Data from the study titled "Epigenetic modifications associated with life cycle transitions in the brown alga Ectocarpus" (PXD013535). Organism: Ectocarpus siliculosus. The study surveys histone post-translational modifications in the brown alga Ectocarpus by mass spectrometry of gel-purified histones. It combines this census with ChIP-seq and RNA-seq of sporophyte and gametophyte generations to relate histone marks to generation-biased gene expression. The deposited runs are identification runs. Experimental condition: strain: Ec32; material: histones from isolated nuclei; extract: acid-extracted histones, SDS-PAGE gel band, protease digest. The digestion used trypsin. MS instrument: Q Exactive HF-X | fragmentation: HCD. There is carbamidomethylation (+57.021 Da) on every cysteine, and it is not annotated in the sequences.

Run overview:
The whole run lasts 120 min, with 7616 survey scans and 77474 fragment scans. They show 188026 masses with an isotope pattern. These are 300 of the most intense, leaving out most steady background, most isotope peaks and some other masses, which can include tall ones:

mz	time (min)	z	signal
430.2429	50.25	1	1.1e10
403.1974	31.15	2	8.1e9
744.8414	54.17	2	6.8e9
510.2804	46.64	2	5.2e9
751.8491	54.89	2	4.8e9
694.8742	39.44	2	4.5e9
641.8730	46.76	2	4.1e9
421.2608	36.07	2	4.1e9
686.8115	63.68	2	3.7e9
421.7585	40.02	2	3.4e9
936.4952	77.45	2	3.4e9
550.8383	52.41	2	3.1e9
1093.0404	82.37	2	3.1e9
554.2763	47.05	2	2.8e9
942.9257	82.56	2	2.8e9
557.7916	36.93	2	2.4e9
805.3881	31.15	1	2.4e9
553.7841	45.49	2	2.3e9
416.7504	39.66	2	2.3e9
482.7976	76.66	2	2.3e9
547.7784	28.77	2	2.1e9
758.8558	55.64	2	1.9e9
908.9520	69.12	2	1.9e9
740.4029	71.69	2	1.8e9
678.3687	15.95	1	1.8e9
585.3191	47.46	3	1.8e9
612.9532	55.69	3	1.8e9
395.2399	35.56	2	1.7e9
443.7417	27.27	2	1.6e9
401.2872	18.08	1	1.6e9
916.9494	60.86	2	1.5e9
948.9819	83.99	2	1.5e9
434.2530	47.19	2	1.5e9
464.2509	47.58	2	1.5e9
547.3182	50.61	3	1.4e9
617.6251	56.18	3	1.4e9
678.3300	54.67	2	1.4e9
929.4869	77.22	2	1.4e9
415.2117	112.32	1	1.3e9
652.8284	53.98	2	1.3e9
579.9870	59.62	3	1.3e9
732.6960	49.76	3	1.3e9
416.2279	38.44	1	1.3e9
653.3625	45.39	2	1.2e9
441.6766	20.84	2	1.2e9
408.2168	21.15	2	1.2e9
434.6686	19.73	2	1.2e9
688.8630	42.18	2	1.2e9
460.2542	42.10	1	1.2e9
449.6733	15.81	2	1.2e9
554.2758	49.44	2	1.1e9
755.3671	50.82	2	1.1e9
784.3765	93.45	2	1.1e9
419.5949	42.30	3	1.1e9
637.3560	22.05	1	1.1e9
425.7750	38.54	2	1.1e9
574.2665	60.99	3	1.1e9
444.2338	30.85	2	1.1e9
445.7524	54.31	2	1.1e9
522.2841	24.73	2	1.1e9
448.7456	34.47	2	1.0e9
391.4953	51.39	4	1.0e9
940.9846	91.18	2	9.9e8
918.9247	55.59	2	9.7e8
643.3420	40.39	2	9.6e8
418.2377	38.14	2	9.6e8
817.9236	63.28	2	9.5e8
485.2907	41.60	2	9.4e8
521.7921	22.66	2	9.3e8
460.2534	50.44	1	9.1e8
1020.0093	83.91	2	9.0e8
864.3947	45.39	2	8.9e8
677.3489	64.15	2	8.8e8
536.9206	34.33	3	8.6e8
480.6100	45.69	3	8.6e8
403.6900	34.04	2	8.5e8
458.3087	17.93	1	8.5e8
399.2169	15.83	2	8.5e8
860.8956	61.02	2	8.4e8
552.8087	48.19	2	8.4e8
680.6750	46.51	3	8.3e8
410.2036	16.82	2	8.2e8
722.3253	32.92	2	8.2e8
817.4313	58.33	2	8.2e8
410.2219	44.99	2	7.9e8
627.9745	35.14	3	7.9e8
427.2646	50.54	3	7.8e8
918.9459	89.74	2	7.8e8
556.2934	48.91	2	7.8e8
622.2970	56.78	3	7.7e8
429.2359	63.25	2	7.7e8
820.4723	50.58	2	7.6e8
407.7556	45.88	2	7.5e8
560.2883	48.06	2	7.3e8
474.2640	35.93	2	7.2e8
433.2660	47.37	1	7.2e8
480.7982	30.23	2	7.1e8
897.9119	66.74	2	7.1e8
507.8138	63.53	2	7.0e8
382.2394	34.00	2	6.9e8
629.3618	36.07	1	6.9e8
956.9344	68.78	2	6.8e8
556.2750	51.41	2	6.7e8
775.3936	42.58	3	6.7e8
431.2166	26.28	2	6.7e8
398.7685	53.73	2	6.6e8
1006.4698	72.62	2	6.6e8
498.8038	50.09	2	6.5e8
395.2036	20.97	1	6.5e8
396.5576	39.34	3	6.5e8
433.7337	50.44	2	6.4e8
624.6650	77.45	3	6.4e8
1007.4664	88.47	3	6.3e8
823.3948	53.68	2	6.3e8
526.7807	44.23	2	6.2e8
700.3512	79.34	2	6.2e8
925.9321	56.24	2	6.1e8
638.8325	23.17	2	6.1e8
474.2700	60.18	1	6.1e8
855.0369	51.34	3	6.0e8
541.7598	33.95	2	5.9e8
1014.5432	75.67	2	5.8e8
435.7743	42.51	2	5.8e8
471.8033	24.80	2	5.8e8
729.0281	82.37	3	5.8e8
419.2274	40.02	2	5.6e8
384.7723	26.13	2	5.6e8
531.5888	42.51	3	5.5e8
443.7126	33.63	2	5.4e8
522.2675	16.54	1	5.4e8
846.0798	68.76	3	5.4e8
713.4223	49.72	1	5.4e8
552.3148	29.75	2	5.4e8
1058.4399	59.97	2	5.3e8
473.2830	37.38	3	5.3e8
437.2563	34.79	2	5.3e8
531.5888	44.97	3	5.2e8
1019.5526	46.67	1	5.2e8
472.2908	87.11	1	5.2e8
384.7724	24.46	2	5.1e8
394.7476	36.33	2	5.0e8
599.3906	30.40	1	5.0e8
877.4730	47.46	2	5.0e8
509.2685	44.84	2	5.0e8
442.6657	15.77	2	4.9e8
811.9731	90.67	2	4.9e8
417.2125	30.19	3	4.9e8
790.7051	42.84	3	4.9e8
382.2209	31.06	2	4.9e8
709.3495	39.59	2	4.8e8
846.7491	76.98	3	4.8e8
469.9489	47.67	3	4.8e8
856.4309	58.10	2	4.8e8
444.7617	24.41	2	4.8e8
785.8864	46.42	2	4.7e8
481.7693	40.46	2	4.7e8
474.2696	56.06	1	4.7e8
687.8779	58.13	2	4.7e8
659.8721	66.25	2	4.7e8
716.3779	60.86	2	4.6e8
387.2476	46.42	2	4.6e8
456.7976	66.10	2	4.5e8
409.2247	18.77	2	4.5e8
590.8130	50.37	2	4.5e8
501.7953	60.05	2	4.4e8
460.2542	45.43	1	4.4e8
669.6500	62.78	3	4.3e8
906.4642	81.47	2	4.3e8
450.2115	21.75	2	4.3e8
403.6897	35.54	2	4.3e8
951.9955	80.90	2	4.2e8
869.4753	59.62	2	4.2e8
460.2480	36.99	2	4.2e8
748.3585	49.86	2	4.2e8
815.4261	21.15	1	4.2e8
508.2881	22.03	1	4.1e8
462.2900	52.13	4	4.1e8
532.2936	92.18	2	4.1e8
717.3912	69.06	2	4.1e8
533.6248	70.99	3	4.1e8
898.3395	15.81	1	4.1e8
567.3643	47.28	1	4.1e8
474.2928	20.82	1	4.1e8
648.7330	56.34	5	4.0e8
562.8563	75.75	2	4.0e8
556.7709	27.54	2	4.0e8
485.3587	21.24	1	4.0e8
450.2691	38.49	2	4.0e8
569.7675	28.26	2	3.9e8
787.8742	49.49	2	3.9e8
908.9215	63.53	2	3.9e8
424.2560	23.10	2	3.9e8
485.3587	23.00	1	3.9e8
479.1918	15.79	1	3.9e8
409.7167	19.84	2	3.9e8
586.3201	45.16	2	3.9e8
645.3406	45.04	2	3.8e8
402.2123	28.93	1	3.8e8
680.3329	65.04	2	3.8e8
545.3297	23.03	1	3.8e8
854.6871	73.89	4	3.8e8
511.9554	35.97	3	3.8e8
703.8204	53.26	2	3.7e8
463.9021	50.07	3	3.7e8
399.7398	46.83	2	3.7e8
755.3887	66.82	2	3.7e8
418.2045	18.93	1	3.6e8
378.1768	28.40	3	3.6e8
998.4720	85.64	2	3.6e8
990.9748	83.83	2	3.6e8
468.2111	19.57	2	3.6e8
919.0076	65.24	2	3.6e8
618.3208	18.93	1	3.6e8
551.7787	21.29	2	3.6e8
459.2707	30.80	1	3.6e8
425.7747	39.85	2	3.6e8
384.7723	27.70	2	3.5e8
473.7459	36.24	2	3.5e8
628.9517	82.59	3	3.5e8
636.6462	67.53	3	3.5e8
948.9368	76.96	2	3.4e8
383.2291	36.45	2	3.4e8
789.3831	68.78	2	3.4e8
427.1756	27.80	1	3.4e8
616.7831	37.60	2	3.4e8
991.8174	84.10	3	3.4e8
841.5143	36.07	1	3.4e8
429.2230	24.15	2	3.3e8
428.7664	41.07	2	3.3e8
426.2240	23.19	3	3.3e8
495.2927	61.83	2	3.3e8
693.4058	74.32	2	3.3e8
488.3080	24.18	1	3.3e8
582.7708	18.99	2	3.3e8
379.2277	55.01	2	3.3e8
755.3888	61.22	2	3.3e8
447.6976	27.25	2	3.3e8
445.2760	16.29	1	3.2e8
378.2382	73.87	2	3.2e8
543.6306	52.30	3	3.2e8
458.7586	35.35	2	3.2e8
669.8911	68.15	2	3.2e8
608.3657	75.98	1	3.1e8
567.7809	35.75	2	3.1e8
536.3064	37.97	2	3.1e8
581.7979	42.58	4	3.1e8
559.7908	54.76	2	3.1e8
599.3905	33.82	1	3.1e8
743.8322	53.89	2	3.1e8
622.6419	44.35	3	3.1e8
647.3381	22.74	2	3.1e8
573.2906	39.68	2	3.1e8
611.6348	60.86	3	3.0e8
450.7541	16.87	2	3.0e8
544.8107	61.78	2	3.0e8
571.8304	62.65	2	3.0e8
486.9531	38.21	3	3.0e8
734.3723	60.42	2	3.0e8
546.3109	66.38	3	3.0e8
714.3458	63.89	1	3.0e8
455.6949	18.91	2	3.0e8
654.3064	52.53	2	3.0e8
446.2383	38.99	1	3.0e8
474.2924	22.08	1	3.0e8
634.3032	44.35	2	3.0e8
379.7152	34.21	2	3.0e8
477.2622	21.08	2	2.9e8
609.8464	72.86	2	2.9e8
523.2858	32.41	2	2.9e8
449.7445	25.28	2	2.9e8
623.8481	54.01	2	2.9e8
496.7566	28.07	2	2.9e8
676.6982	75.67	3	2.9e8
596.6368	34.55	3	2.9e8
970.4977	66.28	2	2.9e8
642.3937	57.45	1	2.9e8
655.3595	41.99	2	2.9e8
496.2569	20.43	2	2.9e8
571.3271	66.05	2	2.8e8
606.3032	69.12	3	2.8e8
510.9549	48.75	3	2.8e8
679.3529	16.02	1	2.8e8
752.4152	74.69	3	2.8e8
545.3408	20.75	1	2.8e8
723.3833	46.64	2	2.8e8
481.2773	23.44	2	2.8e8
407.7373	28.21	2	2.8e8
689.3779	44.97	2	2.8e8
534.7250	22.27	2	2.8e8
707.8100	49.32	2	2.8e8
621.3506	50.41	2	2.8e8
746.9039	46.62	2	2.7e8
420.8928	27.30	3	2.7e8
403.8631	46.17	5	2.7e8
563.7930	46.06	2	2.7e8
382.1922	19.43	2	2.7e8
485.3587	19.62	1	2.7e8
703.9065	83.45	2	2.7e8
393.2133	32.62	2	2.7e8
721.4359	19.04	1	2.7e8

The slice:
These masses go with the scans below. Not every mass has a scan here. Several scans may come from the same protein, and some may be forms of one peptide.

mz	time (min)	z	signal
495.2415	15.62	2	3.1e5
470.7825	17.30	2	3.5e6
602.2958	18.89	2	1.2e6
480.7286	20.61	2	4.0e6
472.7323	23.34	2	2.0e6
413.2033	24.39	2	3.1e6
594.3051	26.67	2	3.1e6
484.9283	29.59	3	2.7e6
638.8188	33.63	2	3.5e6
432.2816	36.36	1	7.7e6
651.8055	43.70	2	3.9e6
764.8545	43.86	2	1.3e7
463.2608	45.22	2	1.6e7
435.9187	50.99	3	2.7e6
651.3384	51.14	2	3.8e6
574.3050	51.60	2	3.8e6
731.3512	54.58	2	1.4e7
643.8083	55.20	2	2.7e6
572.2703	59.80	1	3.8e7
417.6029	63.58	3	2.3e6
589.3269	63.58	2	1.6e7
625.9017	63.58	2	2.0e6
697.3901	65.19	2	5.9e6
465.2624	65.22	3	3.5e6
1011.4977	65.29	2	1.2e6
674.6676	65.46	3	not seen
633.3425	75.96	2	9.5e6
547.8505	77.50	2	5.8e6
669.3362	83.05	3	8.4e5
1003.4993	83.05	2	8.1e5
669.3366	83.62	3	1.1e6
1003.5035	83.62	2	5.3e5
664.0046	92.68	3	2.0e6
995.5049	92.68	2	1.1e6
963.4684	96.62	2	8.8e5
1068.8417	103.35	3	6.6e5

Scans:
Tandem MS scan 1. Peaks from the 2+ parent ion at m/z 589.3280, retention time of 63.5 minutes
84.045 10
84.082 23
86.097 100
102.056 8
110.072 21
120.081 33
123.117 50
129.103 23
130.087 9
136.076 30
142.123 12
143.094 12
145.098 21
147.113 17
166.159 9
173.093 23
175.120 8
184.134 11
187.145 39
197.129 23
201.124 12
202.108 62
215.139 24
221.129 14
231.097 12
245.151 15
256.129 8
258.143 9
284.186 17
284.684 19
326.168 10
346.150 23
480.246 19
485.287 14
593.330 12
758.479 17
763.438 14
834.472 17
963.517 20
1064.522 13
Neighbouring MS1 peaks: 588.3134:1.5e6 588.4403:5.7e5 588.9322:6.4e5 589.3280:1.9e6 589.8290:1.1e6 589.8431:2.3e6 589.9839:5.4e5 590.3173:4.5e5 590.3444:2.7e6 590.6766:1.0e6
Marked peaks: 147.113 y1, 480.246 y4, 593.330 y5, 763.438 y7, 834.472 y8, 963.517 y9, 215.139 b2, 129.103 y1-H2O, 130.087 y1-NH3, 258.143 y2-H2O, 197.129 b2-H2O, 326.168 b3-H2O, 187.145 a2, 231.097 int TE, 84.045 Imm-E-H2O, 84.082 Imm-K-NH3, 86.097 Imm-L/I, 102.056 Imm-E, 120.081 Imm-F
Rank 1: ITEAGLLGFEK
Reliability: very strong, 99%
Source protein: Protein disulfide-isomerase (Pdi3, D7FM90)

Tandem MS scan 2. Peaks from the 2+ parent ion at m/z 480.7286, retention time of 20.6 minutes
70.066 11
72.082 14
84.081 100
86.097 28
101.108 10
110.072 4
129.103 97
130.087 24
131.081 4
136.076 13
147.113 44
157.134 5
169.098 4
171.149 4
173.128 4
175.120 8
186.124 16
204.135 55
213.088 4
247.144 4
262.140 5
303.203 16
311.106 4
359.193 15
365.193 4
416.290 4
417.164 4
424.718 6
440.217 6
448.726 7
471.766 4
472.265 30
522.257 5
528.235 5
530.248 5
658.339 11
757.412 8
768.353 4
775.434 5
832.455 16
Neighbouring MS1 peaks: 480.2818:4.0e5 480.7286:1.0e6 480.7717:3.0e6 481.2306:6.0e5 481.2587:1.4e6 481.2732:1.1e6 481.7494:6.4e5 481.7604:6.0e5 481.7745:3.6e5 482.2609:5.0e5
Marked peaks: 147.113 y1, 262.140 y2, 359.193 y3, 522.257 y4, 129.103 y1-H2O, 130.087 y1-NH3, 768.353 y6-CH4SO, 101.108 a1, 448.726 precursor-CH4SO²⁺, 70.066 Imm-P, 84.081 Imm-K-NH3, 136.076 Imm-Y
Rank 1: KYM[Oxidation]YPDK
Reliability: very strong, 99%
Source protein: Protein disulfide-isomerase (Pdi3, D7FM90)
Probably mixed in: KGETEIVGK, 2+, precursor 480.77. Ions: 186.124 b2, 204.135 y2, 303.203 y3, 416.290 y4, 658.339 b6, 757.412 b7

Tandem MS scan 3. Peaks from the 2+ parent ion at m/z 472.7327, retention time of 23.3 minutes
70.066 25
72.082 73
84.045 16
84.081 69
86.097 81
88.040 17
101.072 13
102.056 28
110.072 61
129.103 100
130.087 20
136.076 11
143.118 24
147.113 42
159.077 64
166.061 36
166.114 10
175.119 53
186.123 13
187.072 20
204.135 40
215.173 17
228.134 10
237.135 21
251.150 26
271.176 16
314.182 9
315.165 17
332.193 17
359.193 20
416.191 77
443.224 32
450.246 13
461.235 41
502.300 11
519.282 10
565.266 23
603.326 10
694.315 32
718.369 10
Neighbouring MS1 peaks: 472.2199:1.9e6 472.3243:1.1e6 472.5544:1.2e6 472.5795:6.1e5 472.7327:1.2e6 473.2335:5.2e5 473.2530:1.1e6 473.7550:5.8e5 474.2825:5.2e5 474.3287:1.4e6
Marked peaks: 147.113 y1, 359.193 y3, 129.103 y1-H2O, 130.087 y1-NH3, 70.066 Imm-P, 84.081 Imm-K-NH3, 88.040 Imm-D, 136.076 Imm-Y
Rank 1: KYMYPDK
Reliability: weak, 50%
Runners-up: IHEDFQR (very weak, 25%); none of these (very weak, 25%)
Source protein: Protein disulfide-isomerase (Pdi3, D7FM90), if the peptide is right

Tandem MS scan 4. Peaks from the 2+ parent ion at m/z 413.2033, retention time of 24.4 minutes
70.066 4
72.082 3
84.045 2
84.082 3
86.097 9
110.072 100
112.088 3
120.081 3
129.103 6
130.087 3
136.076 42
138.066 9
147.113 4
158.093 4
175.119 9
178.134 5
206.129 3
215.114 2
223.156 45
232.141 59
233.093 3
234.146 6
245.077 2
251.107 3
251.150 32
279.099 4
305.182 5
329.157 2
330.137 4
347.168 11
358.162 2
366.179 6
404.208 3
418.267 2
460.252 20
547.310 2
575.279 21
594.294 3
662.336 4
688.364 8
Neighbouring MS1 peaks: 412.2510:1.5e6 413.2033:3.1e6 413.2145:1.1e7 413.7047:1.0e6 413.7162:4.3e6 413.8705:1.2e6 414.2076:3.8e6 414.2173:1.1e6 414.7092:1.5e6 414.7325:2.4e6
Marked peaks: 147.113 y1, 234.146 y2, 305.182 y3, 418.267 y4, 547.310 y5, 662.336 y6, 279.099 b2, 129.103 y1-H2O, 130.087 y1-NH3, 251.107 a2, 84.045 Imm-E-H2O, 84.082 Imm-K-NH3, 86.097 Imm-L/I, 136.076 Imm-Y
Rank 1: YDELASK
Reliability: very strong, 99%
Source protein: Protein disulfide-isomerase (Pdi3, D7FM90)

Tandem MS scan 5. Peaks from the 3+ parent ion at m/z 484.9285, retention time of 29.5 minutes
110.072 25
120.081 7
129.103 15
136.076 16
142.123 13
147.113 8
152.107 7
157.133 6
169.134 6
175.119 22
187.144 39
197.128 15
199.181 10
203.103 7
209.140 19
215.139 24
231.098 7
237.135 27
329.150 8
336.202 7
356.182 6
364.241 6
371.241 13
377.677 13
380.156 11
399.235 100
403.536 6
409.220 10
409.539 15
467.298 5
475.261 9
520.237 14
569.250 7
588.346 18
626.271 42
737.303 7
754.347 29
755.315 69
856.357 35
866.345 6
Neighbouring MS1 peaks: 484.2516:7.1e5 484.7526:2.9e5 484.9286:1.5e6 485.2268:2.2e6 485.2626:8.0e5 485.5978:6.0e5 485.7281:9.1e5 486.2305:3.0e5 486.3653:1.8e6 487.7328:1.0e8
Marked peaks: 175.119 y1, 520.237 y4, 329.150 y5²⁺, 754.347 y6, 377.677 y6²⁺, 409.539 y10³⁺, 199.181 a2, 110.072 Imm-H
Rank 1: LLHVHVPHTEDR
Reliability: strong, 90%
Source protein: Protein disulfide-isomerase (Pdi3, D7FM90)
Probably mixed in: LTEGCSFR, 2+, precursor 485.23. Ions: 215.139 b2, 409.220 y3, 569.250 y4, 626.271 y5, 755.315 y6, 856.357 y7

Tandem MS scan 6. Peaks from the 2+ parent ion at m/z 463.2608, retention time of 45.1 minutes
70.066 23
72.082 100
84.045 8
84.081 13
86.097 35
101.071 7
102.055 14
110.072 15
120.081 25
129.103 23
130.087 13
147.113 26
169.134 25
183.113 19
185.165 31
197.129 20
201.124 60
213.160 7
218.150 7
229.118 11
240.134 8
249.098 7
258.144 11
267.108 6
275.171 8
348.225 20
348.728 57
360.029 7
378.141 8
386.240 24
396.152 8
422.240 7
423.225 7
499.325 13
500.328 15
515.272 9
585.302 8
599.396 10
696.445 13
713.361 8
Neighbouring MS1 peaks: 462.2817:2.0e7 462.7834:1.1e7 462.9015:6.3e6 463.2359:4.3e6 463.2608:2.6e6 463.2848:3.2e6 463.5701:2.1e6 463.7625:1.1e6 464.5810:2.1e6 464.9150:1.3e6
Marked peaks: 147.113 y1, 218.150 y2, 275.171 y3, 422.240 y4, 585.302 y5, 713.361 y6, 213.160 b2, 129.103 y1-H2O, 130.087 y1-NH3, 201.124 y2-NH3, 258.144 y3-NH3, 185.165 a2, 72.082 Imm-V, 84.045 Imm-Q-NH3, 84.081 Imm-K-NH3, 86.097 Imm-L/I, 101.071 Imm-Q, 120.081 Imm-F
Rank 1: VLQYFGAK
Reliability: very strong, 99%
Source protein: Protein disulfide-isomerase (Pdi3, D7FM90)

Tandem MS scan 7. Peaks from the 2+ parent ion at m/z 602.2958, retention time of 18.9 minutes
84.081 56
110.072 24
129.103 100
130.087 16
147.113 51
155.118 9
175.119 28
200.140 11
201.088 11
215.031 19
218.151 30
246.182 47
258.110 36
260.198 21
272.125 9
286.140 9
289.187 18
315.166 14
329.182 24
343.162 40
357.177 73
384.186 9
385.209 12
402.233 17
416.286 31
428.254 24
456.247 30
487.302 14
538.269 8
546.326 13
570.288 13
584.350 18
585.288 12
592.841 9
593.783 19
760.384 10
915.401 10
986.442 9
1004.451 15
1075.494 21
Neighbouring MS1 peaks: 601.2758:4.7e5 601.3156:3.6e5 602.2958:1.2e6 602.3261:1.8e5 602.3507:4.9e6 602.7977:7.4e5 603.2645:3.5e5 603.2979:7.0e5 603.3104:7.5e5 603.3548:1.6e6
Marked peaks: 147.113 y1, 218.151 y2, 289.187 y3, 760.384 y8, 1004.451 y10, 1075.494 y11, 200.140 b2, 315.166 b3, 915.401 b9, 986.442 b10, 129.103 y1-H2O, 130.087 y1-NH3, 593.783 precursor-NH3²⁺, 272.125 int AEA, 343.162 int AEAA, 84.081 Imm-K-NH3
Rank 1: KADEEAEAAAAK
Reliability: very strong, 99%
Source protein: Uncharacterized protein (Esi_0187_0032, D7FP83)

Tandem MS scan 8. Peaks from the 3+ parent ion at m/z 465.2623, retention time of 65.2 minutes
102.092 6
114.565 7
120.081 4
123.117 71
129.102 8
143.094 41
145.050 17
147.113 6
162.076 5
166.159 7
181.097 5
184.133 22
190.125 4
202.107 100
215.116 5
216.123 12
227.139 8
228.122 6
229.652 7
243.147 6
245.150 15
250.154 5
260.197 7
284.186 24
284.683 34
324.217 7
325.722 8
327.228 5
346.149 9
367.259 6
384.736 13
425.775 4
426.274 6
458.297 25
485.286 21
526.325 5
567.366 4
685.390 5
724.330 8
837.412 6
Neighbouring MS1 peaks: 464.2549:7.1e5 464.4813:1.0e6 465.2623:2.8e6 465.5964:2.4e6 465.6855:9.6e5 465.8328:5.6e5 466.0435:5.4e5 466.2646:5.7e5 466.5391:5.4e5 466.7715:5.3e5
Marked peaks: 147.113 y1, 260.197 y2, 458.297 y4, 229.652 y4²⁺, 724.330 b6, 837.412 b7, 129.102 y1-H2O, 120.081 Imm-F
Rank 1: KFFDGELVPTLK
Reliability: strong, 90%
Source protein: Protein disulfide-isomerase (Pdi3, D7FM90)

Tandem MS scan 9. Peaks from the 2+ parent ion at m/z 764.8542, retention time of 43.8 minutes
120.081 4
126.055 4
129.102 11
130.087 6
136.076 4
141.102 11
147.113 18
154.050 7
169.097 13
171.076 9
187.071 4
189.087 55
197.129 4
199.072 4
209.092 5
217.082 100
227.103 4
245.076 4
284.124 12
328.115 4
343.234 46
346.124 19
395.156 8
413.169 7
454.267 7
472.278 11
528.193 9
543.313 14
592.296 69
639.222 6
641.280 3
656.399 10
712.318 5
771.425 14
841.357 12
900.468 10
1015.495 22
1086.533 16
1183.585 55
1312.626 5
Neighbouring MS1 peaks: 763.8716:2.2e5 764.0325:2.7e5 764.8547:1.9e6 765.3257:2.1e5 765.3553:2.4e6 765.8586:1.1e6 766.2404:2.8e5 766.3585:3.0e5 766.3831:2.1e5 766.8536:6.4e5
Marked peaks: 147.113 y1, 343.234 y3, 472.278 y4, 543.313 y5, 656.399 y6, 771.425 y7, 900.468 y8, 1015.495 y9, 1086.533 y10, 1183.585 y11, 592.296 y11²⁺, 1312.626 y12, 217.082 b2, 346.124 b3, 129.102 y1-H2O, 130.087 y1-NH3, 454.267 y4-H2O, 199.072 b2-H2O, 328.115 b3-H2O, 189.087 a2, 141.102 int PA-CO, 169.097 int PA, 187.071 int AD, 197.129 int PV, 209.092 int EP-H2O, 227.103 int EP, 245.076 int DE, 284.124 int PAD, 413.169 int EPAD, 528.193 int PADED, 641.280 int PADEDL
Rank 1: SEEPADEDLAEPVK
Reliability: very strong, 99%
Source protein: Protein disulfide-isomerase (Pdi3, D7FM90)

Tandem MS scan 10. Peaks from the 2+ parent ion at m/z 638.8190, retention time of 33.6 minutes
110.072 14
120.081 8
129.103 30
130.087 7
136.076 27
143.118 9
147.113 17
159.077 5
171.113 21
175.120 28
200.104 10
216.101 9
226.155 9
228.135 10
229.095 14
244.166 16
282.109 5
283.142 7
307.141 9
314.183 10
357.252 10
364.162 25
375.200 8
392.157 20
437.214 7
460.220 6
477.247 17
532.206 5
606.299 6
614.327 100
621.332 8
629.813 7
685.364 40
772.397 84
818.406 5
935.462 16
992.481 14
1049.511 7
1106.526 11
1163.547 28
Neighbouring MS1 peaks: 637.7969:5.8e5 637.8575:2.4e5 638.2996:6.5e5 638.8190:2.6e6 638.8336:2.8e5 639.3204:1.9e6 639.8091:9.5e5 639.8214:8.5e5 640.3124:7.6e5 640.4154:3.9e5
Marked peaks: 175.120 y1, 375.200 y3, 614.327 y6, 685.364 y7, 772.397 y8, 935.462 y9, 992.481 y10, 1049.511 y11, 1106.526 y12, 1163.547 y13, 171.113 b2, 228.135 b3, 143.118 a2, 629.813 precursor-H2O²⁺, 159.077 int SA, 229.095 int GGGG, 136.076 Imm-Y
Rank 1: IGGGGYSAPAAAER
Reliability: very strong, 99%
Source protein: Uncharacterized protein (Esi_0147_0082, D7FKS6)

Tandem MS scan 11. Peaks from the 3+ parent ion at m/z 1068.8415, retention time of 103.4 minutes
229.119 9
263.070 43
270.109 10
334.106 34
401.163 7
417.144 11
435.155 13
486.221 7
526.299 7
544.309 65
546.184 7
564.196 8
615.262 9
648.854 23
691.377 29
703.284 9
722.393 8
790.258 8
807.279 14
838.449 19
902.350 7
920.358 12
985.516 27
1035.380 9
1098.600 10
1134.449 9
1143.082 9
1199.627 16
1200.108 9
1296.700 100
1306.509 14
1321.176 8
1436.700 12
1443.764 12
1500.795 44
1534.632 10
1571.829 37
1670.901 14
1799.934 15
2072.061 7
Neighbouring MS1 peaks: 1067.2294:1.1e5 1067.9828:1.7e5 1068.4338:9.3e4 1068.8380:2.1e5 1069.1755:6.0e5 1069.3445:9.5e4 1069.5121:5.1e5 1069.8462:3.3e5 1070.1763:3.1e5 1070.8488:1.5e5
Marked peaks: 544.309 y5, 691.377 y6, 838.449 y7, 985.516 y8, 1098.600 y9, 1199.627 y10, 1296.700 y11, 648.854 y11²⁺, 1443.764 y12, 722.393 y12²⁺, 1500.795 y13, 1571.829 y14, 1670.901 y15, 1799.934 y16, 1143.082 y21²⁺, 1321.176 y24²⁺, 263.070 b2, 334.106 b3, 435.155 b4, 564.196 b5, 807.279 b7, 920.358 b8, 1035.380 b9, 1134.449 b10, 1306.509 b12, 1534.632 b14, 526.299 y5-H2O, 270.109 b3-CH4SO, 417.144 b4-H2O, 546.184 b5-H2O, 790.258 b7-NH3, 902.350 b8-H2O, 229.119 int ID, 486.221 int ENEI
Rank 1: M[Oxidation]DATENEIDVDGVEVAGFPTLFFFPGKDK
Reliability: very strong, 99%
Source protein: Protein disulfide-isomerase (Pdi3, D7FM90)

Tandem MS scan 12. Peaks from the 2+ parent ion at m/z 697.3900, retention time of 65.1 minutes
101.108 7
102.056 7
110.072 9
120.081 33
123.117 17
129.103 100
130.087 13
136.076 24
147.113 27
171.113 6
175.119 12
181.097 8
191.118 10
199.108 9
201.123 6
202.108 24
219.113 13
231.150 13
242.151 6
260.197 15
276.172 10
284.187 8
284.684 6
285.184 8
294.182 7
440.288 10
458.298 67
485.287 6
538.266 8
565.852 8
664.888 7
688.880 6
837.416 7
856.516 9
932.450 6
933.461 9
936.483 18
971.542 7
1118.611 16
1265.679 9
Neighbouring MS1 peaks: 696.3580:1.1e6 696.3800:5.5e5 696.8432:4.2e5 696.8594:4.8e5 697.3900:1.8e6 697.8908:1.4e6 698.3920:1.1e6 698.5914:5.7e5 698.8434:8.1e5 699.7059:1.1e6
Same neutral mass as scan 8, at another charge and at about the same time. The peaks in common include scan 8's b7, y1, y2 and y4.
Marked peaks: 147.113 y1, 260.197 y2, 458.298 y4, 856.516 y8, 971.542 y9, 1118.611 y10, 1265.679 y11, 276.172 b2, 538.266 b4, 837.416 b7, 936.483 b8, 129.103 y1-H2O, 130.087 y1-NH3, 440.288 y4-H2O, 101.108 a1, 688.880 precursor-NH3²⁺, 171.113 int PT-CO, 181.097 int PT-H2O, 199.108 int PT, 102.056 Imm-E, 120.081 Imm-F
Rank 1: KFFDGELVPTLK
Reliability: very strong, 99%
Source protein: Protein disulfide-isomerase (Pdi3, D7FM90)

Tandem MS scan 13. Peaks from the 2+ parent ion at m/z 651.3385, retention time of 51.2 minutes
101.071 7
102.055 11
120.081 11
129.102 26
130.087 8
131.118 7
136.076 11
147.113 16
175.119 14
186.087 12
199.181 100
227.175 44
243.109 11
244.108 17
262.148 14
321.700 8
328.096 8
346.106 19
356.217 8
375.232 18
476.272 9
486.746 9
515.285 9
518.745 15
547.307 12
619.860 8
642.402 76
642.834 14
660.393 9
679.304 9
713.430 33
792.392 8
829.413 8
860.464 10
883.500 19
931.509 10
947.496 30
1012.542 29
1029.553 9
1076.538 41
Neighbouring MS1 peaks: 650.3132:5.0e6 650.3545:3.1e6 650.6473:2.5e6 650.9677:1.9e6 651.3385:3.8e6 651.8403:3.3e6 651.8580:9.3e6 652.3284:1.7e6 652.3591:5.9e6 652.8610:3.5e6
Marked peaks: 147.113 y1, 476.272 y4, 547.307 y5, 660.393 y6, 931.509 y9, 186.087 b2, 243.109 b3, 129.102 y1-H2O, 130.087 y1-NH3, 101.071 a1
Rank 1: QGGQGDVLATLDK
Reliability: very strong, 99%
Source protein: Uncharacterized protein (Esi_0147_0082, D7FKS6)
Probably mixed in: LIESM[Oxidation]APGIISR, 2+, precursor 651.86. Ions: 175.119 y1, 227.175 b2, 356.217 b3, 375.232 y3, 713.430 y7, 860.464 y8, 947.496 y9, 1076.538 y10

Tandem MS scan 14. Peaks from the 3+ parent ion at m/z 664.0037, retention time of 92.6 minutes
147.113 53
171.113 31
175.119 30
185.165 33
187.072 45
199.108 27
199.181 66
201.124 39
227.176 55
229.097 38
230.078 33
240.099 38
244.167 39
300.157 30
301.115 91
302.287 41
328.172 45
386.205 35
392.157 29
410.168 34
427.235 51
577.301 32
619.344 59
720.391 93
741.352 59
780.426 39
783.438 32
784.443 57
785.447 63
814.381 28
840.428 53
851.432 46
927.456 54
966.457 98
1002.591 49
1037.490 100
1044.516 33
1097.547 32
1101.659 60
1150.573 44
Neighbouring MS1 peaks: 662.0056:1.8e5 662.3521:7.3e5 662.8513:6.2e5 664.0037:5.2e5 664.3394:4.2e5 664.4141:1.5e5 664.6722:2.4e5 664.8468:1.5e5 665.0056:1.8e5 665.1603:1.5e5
Marked peaks: 147.113 y1, 619.344 y6, 720.391 y7, 851.432 y8, 966.457 y9, 1037.490 y10, 1150.573 y11, 187.072 b2, 301.115 b3, 741.352 b7, 840.428 b8, 201.124 y4-NH3²⁺, 230.078 int DN, 300.157 int IAD, 328.172 int PMV, 386.205 int NSAI, 427.235 int PMVV
Rank 1: ADNLPMVVIADMTSNSAIK
Reliability: very strong, 99%
Source protein: Protein disulfide-isomerase (Pdi3, D7FM90)

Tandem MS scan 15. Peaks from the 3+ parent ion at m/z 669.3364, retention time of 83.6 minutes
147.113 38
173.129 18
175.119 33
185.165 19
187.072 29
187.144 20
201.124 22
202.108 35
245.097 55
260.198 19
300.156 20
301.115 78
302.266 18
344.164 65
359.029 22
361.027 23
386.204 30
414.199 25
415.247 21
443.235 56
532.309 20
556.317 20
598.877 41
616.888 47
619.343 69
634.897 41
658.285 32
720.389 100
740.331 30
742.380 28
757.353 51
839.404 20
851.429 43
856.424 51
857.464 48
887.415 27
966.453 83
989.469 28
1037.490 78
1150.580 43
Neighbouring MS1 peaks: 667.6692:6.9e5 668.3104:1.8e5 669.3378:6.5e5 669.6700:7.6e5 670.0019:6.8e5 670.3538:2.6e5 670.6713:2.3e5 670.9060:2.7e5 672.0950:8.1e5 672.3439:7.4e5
Against scan 14, this peptide measures about 16.00 Da heavier. Recurring here: that scan's b3, y1, y6, y7, y8, y9, y10 and y11. Moved by the same mass: scan 14's b7 to 757.353, b8 to 856.424.
Marked peaks: 147.113 y1, 260.198 y2, 532.309 y5, 619.343 y6, 720.389 y7, 851.429 y8, 966.453 y9, 1037.490 y10, 1150.580 y11, 187.072 b2, 301.115 b3, 414.199 b4, 658.285 b6, 757.353 b7, 856.424 b8, 201.124 y4-NH3²⁺, 740.331 b7-NH3, 839.404 b8-NH3, 386.204 a4, 245.097 int PM[Oxidation], 300.156 int IAD, 344.164 int PM[Oxidation]V, 443.235 int PM[Oxidation]VV, 556.317 int PM[Oxidation]VVI
Rank 1: ADNLPM[Oxidation]VVIADMTSNSAIK
Reliability: very strong, 99%
Source protein: Protein disulfide-isomerase (Pdi3, D7FM90)

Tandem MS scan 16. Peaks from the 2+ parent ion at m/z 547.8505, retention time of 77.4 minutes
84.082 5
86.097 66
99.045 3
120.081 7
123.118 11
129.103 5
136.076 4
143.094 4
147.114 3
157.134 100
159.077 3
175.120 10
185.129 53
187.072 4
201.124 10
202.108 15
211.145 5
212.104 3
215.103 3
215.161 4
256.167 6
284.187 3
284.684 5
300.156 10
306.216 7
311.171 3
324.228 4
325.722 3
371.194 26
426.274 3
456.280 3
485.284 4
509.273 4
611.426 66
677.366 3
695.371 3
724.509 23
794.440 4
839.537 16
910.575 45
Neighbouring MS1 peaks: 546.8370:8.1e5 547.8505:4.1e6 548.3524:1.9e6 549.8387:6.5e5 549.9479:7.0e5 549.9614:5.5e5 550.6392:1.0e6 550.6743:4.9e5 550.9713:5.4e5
Marked peaks: 175.120 y1, 611.426 y5, 306.216 y5²⁺, 724.509 y6, 839.537 y7, 910.575 y8, 185.129 b2, 256.167 b3, 371.194 b4, 157.134 a2, 159.077 int AD-CO, 187.072 int AD, 211.145 int IP, 300.156 int IAD, 324.228 int IPI, 86.097 Imm-L/I
Rank 1: AIADIPIILR
Reliability: very strong, 99%
Source protein: Uncharacterized protein (Esi_0187_0032, D7FP83)

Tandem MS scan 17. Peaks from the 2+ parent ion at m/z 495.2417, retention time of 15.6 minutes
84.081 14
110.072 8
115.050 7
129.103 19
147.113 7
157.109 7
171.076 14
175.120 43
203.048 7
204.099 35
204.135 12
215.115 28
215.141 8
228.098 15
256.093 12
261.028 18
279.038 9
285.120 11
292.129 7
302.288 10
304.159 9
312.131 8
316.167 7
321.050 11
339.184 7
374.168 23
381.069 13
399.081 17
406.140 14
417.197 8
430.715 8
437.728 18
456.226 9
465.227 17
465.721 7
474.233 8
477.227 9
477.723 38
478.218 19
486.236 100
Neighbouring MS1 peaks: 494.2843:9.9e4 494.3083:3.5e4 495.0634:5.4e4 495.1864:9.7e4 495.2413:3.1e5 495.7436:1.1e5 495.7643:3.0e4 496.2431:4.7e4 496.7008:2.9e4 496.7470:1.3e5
Marked peaks: none made
Rank 1: none found

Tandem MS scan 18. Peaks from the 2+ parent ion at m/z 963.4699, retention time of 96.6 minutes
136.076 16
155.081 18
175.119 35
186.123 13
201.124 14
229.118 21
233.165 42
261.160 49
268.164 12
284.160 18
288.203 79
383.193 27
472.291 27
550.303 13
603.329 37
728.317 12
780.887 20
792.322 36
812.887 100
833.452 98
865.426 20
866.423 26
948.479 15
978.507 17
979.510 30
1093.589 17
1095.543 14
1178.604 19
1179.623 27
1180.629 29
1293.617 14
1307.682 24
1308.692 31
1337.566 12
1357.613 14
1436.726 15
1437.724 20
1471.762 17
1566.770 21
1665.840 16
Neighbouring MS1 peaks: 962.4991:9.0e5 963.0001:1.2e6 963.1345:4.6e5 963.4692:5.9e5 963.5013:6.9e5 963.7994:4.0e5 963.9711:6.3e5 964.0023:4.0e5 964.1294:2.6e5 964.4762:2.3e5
Marked peaks: 175.119 y1, 288.203 y2, 550.303 y4, 833.452 y7, 948.479 y8, 1095.543 y9, 1357.613 y11, 812.887 y14²⁺, 1293.617 y11-CH4SO, 780.887 y14-CH4SO²⁺, 284.160 b3-H2O, 268.164 int LPG, 383.193 int PGLD
Rank 1: TSLPGLDM[Oxidation]FDPSVFDIR
Reliability: very strong, 99%
Source protein: Uncharacterized protein (Esi_0187_0032, D7FP83)
Probably mixed in: FIVEEGASLIFDMPVTR, 2+, precursor 962.50. Ions: 261.160 b2, 472.291 y4, 603.329 y5, 865.426 y7, 978.507 y8

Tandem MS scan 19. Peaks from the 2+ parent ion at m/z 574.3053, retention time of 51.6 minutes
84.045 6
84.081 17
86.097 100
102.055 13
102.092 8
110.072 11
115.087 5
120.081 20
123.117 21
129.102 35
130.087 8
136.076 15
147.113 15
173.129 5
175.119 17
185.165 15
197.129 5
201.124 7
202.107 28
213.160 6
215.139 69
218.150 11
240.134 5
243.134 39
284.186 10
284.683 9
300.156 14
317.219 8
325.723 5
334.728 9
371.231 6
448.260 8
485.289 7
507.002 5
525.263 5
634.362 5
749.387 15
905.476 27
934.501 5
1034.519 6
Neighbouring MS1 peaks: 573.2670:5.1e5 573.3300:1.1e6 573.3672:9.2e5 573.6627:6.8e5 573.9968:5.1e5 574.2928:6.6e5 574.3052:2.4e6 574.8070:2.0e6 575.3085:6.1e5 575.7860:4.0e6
Marked peaks: 147.113 y1, 218.150 y2, 317.219 y3, 448.260 y4, 634.362 y6, 749.387 y7, 905.476 y9, 1034.519 y10, 243.134 b2, 300.156 b3, 129.102 y1-H2O, 130.087 y1-NH3, 201.124 y2-NH3, 215.139 a2, 84.045 Imm-E-H2O, 84.081 Imm-K-NH3, 86.097 Imm-L/I, 102.055 Imm-E
Rank 1: LEGVDSVMVAK
Reliability: very strong, 99%
Source protein: Protein disulfide-isomerase (Pdi3, D7FM90)

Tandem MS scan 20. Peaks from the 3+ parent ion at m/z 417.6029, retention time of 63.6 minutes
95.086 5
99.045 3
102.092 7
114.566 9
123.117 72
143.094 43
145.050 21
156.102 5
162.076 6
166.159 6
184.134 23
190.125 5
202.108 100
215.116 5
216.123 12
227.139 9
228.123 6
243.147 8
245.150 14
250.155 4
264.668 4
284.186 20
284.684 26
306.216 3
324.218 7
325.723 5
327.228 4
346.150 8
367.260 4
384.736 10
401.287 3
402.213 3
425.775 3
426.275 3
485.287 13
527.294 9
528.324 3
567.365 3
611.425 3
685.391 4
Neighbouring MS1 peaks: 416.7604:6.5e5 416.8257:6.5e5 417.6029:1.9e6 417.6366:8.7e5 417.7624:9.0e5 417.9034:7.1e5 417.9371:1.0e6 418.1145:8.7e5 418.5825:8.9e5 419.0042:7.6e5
Relative to scan 16, the neutral mass is about 156.10 Da heavier. The peaks in common include scan 16's y5 and y5²⁺. Shifted by that mass: that scan's b4 to 527.294 (b5 here).
Marked peaks: 401.287 y3, 611.425 y5, 306.216 y5²⁺, 527.294 b5
Rank 1: RAIADIPIILR
Reliability: strong, 90%
Source protein: Uncharacterized protein (Esi_0187_0032, D7FP83)

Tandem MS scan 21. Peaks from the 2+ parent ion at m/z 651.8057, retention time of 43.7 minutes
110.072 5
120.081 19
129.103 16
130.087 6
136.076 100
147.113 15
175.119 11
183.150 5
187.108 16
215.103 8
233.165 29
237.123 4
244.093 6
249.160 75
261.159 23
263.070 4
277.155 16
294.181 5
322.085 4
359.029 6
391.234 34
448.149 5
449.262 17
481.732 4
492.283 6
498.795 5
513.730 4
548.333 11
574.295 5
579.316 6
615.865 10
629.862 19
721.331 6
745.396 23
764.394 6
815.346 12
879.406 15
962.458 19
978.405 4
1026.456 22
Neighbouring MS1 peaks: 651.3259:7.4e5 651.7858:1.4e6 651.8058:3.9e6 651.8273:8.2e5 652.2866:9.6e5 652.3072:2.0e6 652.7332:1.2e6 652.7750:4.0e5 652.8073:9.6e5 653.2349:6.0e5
Marked peaks: 147.113 y1, 294.181 y2, 391.234 y3, 492.283 y4, 579.316 y5, 764.394 y7, 1026.456 y9, 513.730 y9²⁺, 277.155 b2, 129.103 y1-H2O, 130.087 y1-NH3, 962.458 y9-CH4SO, 481.732 y9-CH4SO²⁺, 249.160 a2, 263.070 int M[Oxidation]D, 448.149 int M[Oxidation]DNA, 120.081 Imm-F, 136.076 Imm-Y
Rank 1: YIM[Oxidation]DNASTPFK
Reliability: very strong, 99%
Source protein: Protein disulfide-isomerase (Pdi3, D7FM90)

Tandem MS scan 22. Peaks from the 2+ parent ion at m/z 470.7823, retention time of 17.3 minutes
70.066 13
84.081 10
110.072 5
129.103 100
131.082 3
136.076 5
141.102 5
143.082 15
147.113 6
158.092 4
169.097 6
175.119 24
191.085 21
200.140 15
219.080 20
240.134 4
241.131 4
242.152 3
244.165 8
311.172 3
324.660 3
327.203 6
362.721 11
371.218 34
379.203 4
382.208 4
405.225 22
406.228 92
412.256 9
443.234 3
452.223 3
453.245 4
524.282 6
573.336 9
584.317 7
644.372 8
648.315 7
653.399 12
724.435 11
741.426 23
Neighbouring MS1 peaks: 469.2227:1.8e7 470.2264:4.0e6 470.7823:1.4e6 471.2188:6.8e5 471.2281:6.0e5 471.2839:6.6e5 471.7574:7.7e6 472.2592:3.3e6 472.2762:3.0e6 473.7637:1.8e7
Marked peaks: 147.113 y1, 573.336 y7, 644.372 y8, 741.426 y9, 371.218 y9²⁺, 200.140 b2, 129.103 y1-H2O, 70.066 Imm-P, 84.081 Imm-K-NH3
Rank 1: KAPAAAAAAAK
Reliability: moderate, 80%
Runners-up: PAAAAAAAKAK (very weak, 10%)
Source protein: Uncharacterized protein (Esi_0187_0032, D7FP83), if the peptide is right

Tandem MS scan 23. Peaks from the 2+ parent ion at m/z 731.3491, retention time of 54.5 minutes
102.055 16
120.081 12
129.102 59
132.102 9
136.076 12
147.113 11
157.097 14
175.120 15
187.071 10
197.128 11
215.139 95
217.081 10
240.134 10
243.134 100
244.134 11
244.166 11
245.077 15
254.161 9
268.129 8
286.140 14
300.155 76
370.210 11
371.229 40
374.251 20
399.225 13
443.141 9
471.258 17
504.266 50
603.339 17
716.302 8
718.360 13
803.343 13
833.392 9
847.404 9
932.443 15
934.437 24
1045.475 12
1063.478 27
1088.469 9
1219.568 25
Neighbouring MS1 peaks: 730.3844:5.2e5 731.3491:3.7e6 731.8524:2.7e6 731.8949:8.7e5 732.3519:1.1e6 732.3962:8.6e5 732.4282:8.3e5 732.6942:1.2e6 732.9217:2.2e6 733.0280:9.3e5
Marked peaks: 132.102 y1, 504.266 y4, 603.339 y5, 718.360 y6, 847.404 y7, 934.437 y8, 1063.478 y9, 1219.568 y11, 243.134 b2, 300.155 b3, 399.225 b4, 1045.475 y9-H2O, 215.139 a2, 371.229 a4, 129.102 int GV-CO, 157.097 int GV, 187.071 int EG, 217.081 int ES, 245.077 int ED, 268.129 int EGV-H2O, 286.140 int EGV, 102.055 Imm-E
Rank 1: LEGVESEDVKDEL
Reliability: very strong, 99%
Source protein: Protein disulfide-isomerase (Pdi3, D7FM90)

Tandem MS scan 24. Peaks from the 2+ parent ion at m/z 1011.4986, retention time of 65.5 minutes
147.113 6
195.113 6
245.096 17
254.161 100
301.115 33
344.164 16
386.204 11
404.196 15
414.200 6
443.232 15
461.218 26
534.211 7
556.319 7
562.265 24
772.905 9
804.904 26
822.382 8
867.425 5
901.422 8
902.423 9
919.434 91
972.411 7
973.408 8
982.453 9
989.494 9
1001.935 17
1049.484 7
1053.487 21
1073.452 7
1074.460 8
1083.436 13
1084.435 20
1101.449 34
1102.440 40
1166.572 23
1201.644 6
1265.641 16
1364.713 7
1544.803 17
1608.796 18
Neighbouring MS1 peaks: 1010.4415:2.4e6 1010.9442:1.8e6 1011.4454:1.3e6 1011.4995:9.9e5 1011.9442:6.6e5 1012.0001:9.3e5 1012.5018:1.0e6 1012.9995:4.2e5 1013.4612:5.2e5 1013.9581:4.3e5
Against scan 15, the neutral mass is about 16.00 Da heavier. Recurring here: scan 15's b3, b4 and y1. Shifted by that mass: that scan's y8 to 867.425, y9 to 982.453, y10 to 1053.487, y11 to 1166.572.
Marked peaks: 147.113 y1, 867.425 y8, 982.453 y9, 1053.487 y10, 1166.572 y11, 1265.641 y12, 1364.713 y13, 1608.796 y15, 804.904 y15²⁺, 301.115 b3, 414.200 b4, 989.494 y10-CH4SO, 1201.644 y12-CH4SO, 1544.803 y15-CH4SO, 772.905 y15-CH4SO²⁺, 386.204 a4, 344.164 int PM[Oxidation]V, 443.232 int PM[Oxidation]VV, 556.319 int PM[Oxidation]VVI
Rank 1: ADNLPM[Oxidation]VVIADM[Oxidation]TSNSAIK
Reliability: very strong, 99%
Source protein: Protein disulfide-isomerase (Pdi3, D7FM90)

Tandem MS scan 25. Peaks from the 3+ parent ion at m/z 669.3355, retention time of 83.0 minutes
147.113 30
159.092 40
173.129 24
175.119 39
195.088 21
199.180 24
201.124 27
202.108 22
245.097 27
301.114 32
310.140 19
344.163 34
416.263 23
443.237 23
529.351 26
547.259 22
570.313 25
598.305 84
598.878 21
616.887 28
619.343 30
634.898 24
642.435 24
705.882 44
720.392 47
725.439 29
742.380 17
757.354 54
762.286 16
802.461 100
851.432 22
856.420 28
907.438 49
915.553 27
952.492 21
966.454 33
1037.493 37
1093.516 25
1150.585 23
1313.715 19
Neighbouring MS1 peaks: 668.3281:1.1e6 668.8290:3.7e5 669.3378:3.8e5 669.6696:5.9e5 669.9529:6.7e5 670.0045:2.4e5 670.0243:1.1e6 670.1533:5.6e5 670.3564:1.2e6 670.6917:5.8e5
Same precursor as scan 15. The peaks in common include that scan's b8, y1, y6, y7, y8, y9, y10 and y11.
Marked peaks: 147.113 y1, 619.343 y6, 720.392 y7, 851.432 y8, 966.454 y9, 1037.493 y10, 1150.585 y11, 301.114 b3, 757.354 b7, 856.420 b8, 201.124 y4-NH3²⁺, 952.492 b9-NH3, 344.163 int PM[Oxidation]V
Rank 1: ADNLPM[Oxidation]VVIADMTSNSAIK
Reliability: very strong, 99%
Source protein: Protein disulfide-isomerase (Pdi3, D7FM90)

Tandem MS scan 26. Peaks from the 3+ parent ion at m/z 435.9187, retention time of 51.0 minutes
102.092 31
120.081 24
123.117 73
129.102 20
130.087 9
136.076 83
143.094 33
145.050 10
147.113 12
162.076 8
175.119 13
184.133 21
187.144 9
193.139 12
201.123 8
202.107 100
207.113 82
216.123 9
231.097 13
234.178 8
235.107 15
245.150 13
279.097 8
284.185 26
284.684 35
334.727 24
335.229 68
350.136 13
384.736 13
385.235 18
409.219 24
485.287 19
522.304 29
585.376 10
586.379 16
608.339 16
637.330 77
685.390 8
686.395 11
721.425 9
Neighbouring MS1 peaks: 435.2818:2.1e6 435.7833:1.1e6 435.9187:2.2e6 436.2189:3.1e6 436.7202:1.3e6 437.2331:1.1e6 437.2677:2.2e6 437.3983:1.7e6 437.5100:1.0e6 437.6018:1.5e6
Compared with scan 1, the neutral mass is about 128.09 Da heavier. Recurring here: scan 1's y1. Shifted by that mass: scan 1's y4 to 608.339 (y5 here), y5 to 721.425 (y6 here).
Marked peaks: 147.113 y1, 608.339 y5, 721.425 y6, 129.102 y1-H2O, 130.087 y1-NH3, 187.144 a2, 120.081 Imm-F
Rank 1: ITEAGLLGFEKK
Reliability: strong, 90%
Source protein: Protein disulfide-isomerase (Pdi3, D7FM90)

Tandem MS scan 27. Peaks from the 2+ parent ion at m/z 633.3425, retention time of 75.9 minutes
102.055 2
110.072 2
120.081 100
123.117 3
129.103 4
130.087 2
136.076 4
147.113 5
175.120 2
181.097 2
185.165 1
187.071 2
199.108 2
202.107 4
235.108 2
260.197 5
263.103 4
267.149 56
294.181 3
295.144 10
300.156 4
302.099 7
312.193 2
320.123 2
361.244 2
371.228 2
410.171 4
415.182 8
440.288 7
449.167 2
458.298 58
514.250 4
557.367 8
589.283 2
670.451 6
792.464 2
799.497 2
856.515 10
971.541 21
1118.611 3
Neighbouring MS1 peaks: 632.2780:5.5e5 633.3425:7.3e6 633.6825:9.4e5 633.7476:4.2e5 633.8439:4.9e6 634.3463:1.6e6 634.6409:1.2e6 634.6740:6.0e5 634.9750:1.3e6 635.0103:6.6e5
Against scan 8, this peptide measures about 128.09 Da lighter. Recurring here: that scan's y1, y2 and y4.
Marked peaks: 147.113 y1, 260.197 y2, 361.244 y3, 458.298 y4, 557.367 y5, 670.451 y6, 799.497 y7, 856.515 y8, 971.541 y9, 1118.611 y10, 295.144 b2, 410.171 b3, 129.103 y1-H2O, 130.087 y1-NH3, 440.288 y4-H2O, 267.149 a2, 181.097 int PT-H2O, 187.071 int GE, 199.108 int PT, 235.108 int FD-CO, 263.103 int FD, 294.181 int PTL-H2O, 300.156 int GEL, 302.099 int DGE, 312.193 int PTL, 320.123 int FDG, 415.182 int DGEL, 449.167 int FDGE, 102.055 Imm-E, 120.081 Imm-F
Rank 1: FFDGELVPTLK
Reliability: very strong, 99%
Source protein: Protein disulfide-isomerase (Pdi3, D7FM90)

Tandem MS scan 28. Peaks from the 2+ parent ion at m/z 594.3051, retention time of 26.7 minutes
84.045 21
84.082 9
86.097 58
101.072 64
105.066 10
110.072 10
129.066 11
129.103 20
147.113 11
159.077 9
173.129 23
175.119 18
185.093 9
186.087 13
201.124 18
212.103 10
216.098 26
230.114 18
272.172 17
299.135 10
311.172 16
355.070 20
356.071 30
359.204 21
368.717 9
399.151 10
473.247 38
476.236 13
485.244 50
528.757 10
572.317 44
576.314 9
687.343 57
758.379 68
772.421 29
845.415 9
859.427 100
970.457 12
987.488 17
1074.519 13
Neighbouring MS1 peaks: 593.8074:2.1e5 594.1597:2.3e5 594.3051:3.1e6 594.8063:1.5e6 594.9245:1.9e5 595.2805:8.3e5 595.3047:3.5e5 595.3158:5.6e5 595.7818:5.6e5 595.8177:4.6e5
Marked peaks: 175.119 y1, 272.172 y2, 359.204 y3, 473.247 y4, 572.317 y5, 687.343 y6, 758.379 y7, 859.427 y8, 987.488 y9, 1074.519 y10, 201.124 b2, 970.457 y9-NH3, 485.244 y9-H2O²⁺, 528.757 y10-H2O²⁺, 311.172 b3-H2O, 173.129 a2, 185.093 int SP, 212.103 int QT-H2O, 216.098 int SQ, 230.114 int QT, 299.135 int NSP, 84.045 Imm-Q-NH3, 86.097 Imm-L/I, 101.072 Imm-Q
Rank 1: LSQTADVNSPR
Reliability: very strong, 99%
Source protein: Uncharacterized protein (Esi_0147_0082, D7FKS6)

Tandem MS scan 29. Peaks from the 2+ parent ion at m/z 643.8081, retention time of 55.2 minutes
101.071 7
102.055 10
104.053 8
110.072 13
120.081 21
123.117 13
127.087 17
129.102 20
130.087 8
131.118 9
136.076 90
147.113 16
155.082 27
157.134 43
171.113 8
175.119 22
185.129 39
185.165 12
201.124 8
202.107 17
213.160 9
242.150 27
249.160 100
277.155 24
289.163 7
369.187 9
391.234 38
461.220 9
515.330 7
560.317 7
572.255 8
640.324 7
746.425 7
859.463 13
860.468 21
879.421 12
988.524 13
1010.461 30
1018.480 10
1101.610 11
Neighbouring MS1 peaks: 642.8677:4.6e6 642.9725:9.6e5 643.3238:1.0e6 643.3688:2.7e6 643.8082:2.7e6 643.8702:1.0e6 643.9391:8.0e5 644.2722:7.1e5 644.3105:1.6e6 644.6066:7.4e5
Against scan 21, the neutral mass is about 16.00 Da lighter. Shared peaks include scan 21's b2, y1 and y3. Shifted by that mass: that scan's y9 to 1010.461.
Marked peaks: 147.113 y1, 391.234 y3, 879.421 y8, 1010.461 y9, 277.155 b2, 129.102 y1-H2O, 130.087 y1-NH3, 249.160 a2, 104.053 Imm-M, 120.081 Imm-F, 136.076 Imm-Y
Rank 1: YIMDNASTPFK
Reliability: strong, 90%
Source protein: Protein disulfide-isomerase (Pdi3, D7FM90)

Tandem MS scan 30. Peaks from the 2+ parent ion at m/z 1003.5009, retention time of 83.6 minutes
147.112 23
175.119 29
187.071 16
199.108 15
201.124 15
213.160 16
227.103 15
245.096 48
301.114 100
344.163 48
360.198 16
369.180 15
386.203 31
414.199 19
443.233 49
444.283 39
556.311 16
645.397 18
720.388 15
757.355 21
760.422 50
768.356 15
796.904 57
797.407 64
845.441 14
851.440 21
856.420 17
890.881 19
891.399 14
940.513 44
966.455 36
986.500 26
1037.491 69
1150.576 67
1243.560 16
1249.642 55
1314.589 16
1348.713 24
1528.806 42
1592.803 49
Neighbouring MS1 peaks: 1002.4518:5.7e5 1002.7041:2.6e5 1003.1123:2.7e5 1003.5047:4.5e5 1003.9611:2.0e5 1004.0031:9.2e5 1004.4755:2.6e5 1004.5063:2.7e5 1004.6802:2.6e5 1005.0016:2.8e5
Same neutral mass as scan 15, at another charge and at about the same time. Recurring here: scan 15's b4, b7, b8, y1, y7, y9, y10 and y11.
Marked peaks: 147.112 y1, 720.388 y7, 966.455 y9, 1037.491 y10, 1150.576 y11, 1249.642 y12, 1348.713 y13, 1592.803 y15, 796.904 y15²⁺, 187.071 b2, 301.114 b3, 414.199 b4, 757.355 b7, 856.420 b8, 1528.806 y15-CH4SO, 386.203 a4, 213.160 int VI, 245.096 int PM[Oxidation], 344.163 int PM[Oxidation]V, 443.233 int PM[Oxidation]VV, 797.407 y15²⁺ isotope
Rank 1: ADNLPM[Oxidation]VVIADMTSNSAIK
Reliability: very strong, 99%
Source protein: Protein disulfide-isomerase (Pdi3, D7FM90)

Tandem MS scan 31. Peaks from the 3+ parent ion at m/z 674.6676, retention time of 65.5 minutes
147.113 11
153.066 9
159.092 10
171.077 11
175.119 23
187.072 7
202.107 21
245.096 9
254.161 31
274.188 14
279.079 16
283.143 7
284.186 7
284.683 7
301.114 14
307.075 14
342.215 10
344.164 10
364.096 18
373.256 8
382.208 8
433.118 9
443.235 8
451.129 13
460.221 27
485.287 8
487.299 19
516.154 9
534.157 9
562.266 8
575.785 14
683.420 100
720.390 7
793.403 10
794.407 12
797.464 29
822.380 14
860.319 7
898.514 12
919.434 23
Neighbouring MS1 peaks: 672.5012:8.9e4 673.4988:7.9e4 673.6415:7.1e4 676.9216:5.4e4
Against scan 15, this peptide measures about 15.99 Da heavier. Shared peaks include that scan's b2, b3, y1 and y7.
Marked peaks: 147.113 y1, 720.390 y7, 187.072 b2, 301.114 b3
Rank 1: ADNLPM[Oxidation]VVIADM[Oxidation]TSNSAIK
Reliability: weak, 60%
Runners-up: none of these (weak, 40%)
Source protein: Protein disulfide-isomerase (Pdi3, D7FM90), if the peptide is right

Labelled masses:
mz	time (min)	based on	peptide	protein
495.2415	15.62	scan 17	no label	-
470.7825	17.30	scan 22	KAPAAAAAAAK (uncertain)	Uncharacterized protein (D7FP83), if the peptide is right
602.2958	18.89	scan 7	KADEEAEAAAAK	Uncharacterized protein (D7FP83)
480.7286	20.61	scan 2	KYM[Oxidation]YPDK	Pdi3
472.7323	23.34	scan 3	KYMYPDK (uncertain)	Pdi3, if the peptide is right
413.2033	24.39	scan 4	YDELASK	Pdi3
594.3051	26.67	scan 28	LSQTADVNSPR	Uncharacterized protein (D7FKS6)
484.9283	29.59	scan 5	LLHVHVPHTEDR	Pdi3
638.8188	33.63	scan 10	IGGGGYSAPAAAER	Uncharacterized protein (D7FKS6)
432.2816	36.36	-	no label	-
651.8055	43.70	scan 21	YIM[Oxidation]DNASTPFK	Pdi3
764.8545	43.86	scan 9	SEEPADEDLAEPVK	Pdi3
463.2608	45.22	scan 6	VLQYFGAK	Pdi3
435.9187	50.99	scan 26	ITEAGLLGFEKK	Pdi3
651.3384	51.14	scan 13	QGGQGDVLATLDK	Uncharacterized protein (D7FKS6)
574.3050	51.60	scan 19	LEGVDSVMVAK	Pdi3
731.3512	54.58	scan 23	LEGVESEDVKDEL	Pdi3
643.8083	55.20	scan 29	YIMDNASTPFK	Pdi3
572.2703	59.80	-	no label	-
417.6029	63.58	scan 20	RAIADIPIILR	Uncharacterized protein (D7FP83)
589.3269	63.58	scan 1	ITEAGLLGFEK	Pdi3
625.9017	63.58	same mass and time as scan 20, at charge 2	RAIADIPIILR	Uncharacterized protein (D7FP83)
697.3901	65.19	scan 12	KFFDGELVPTLK	Pdi3
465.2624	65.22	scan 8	KFFDGELVPTLK	Pdi3
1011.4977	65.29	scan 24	ADNLPM[Oxidation]VVIADM[Oxidation]TSNSAIK	Pdi3
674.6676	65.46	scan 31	ADNLPM[Oxidation]VVIADM[Oxidation]TSNSAIK (uncertain)	Pdi3, if the peptide is right
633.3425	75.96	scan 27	FFDGELVPTLK	Pdi3
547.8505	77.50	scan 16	AIADIPIILR	Uncharacterized protein (D7FP83)
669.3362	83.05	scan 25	ADNLPM[Oxidation]VVIADMTSNSAIK	Pdi3
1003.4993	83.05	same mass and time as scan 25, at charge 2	ADNLPM[Oxidation]VVIADMTSNSAIK	Pdi3
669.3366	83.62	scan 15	ADNLPM[Oxidation]VVIADMTSNSAIK	Pdi3
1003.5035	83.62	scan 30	ADNLPM[Oxidation]VVIADMTSNSAIK	Pdi3
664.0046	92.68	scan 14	ADNLPMVVIADMTSNSAIK	Pdi3
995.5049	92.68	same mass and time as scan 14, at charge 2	ADNLPMVVIADMTSNSAIK	Pdi3
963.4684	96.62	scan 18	TSLPGLDM[Oxidation]FDPSVFDIR	Uncharacterized protein (D7FP83)
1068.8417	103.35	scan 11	M[Oxidation]DATENEIDVDGVEVAGFPTLFFFPGKDK	Pdi3

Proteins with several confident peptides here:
- Scans 1, 2, 4, 5, 6, 8, 9, 11, 12, 14, 15, 19, 21, 23, 24, 25, 26, 27, 29 and 30: 14 peptides of Protein disulfide-isomerase (Pdi3, D7FM90). These scans cover residues 288-370, 407-453 and 471-494 of its 494 residues. Scans 3 and 31 may belong here too.
- Scans 7, 16, 18 and 20: 4 peptides of Uncharacterized protein (Esi_0187_0032, D7FP83). These scans cover residues 27-43, 116-126 and 205-216 of its 260 residues. Scan 22 may belong here too.
- Scans 10, 13 and 28: 3 peptides of Uncharacterized protein (Esi_0147_0082, D7FKS6). These scans cover residues 169-182 and 320-343 of its 539 residues.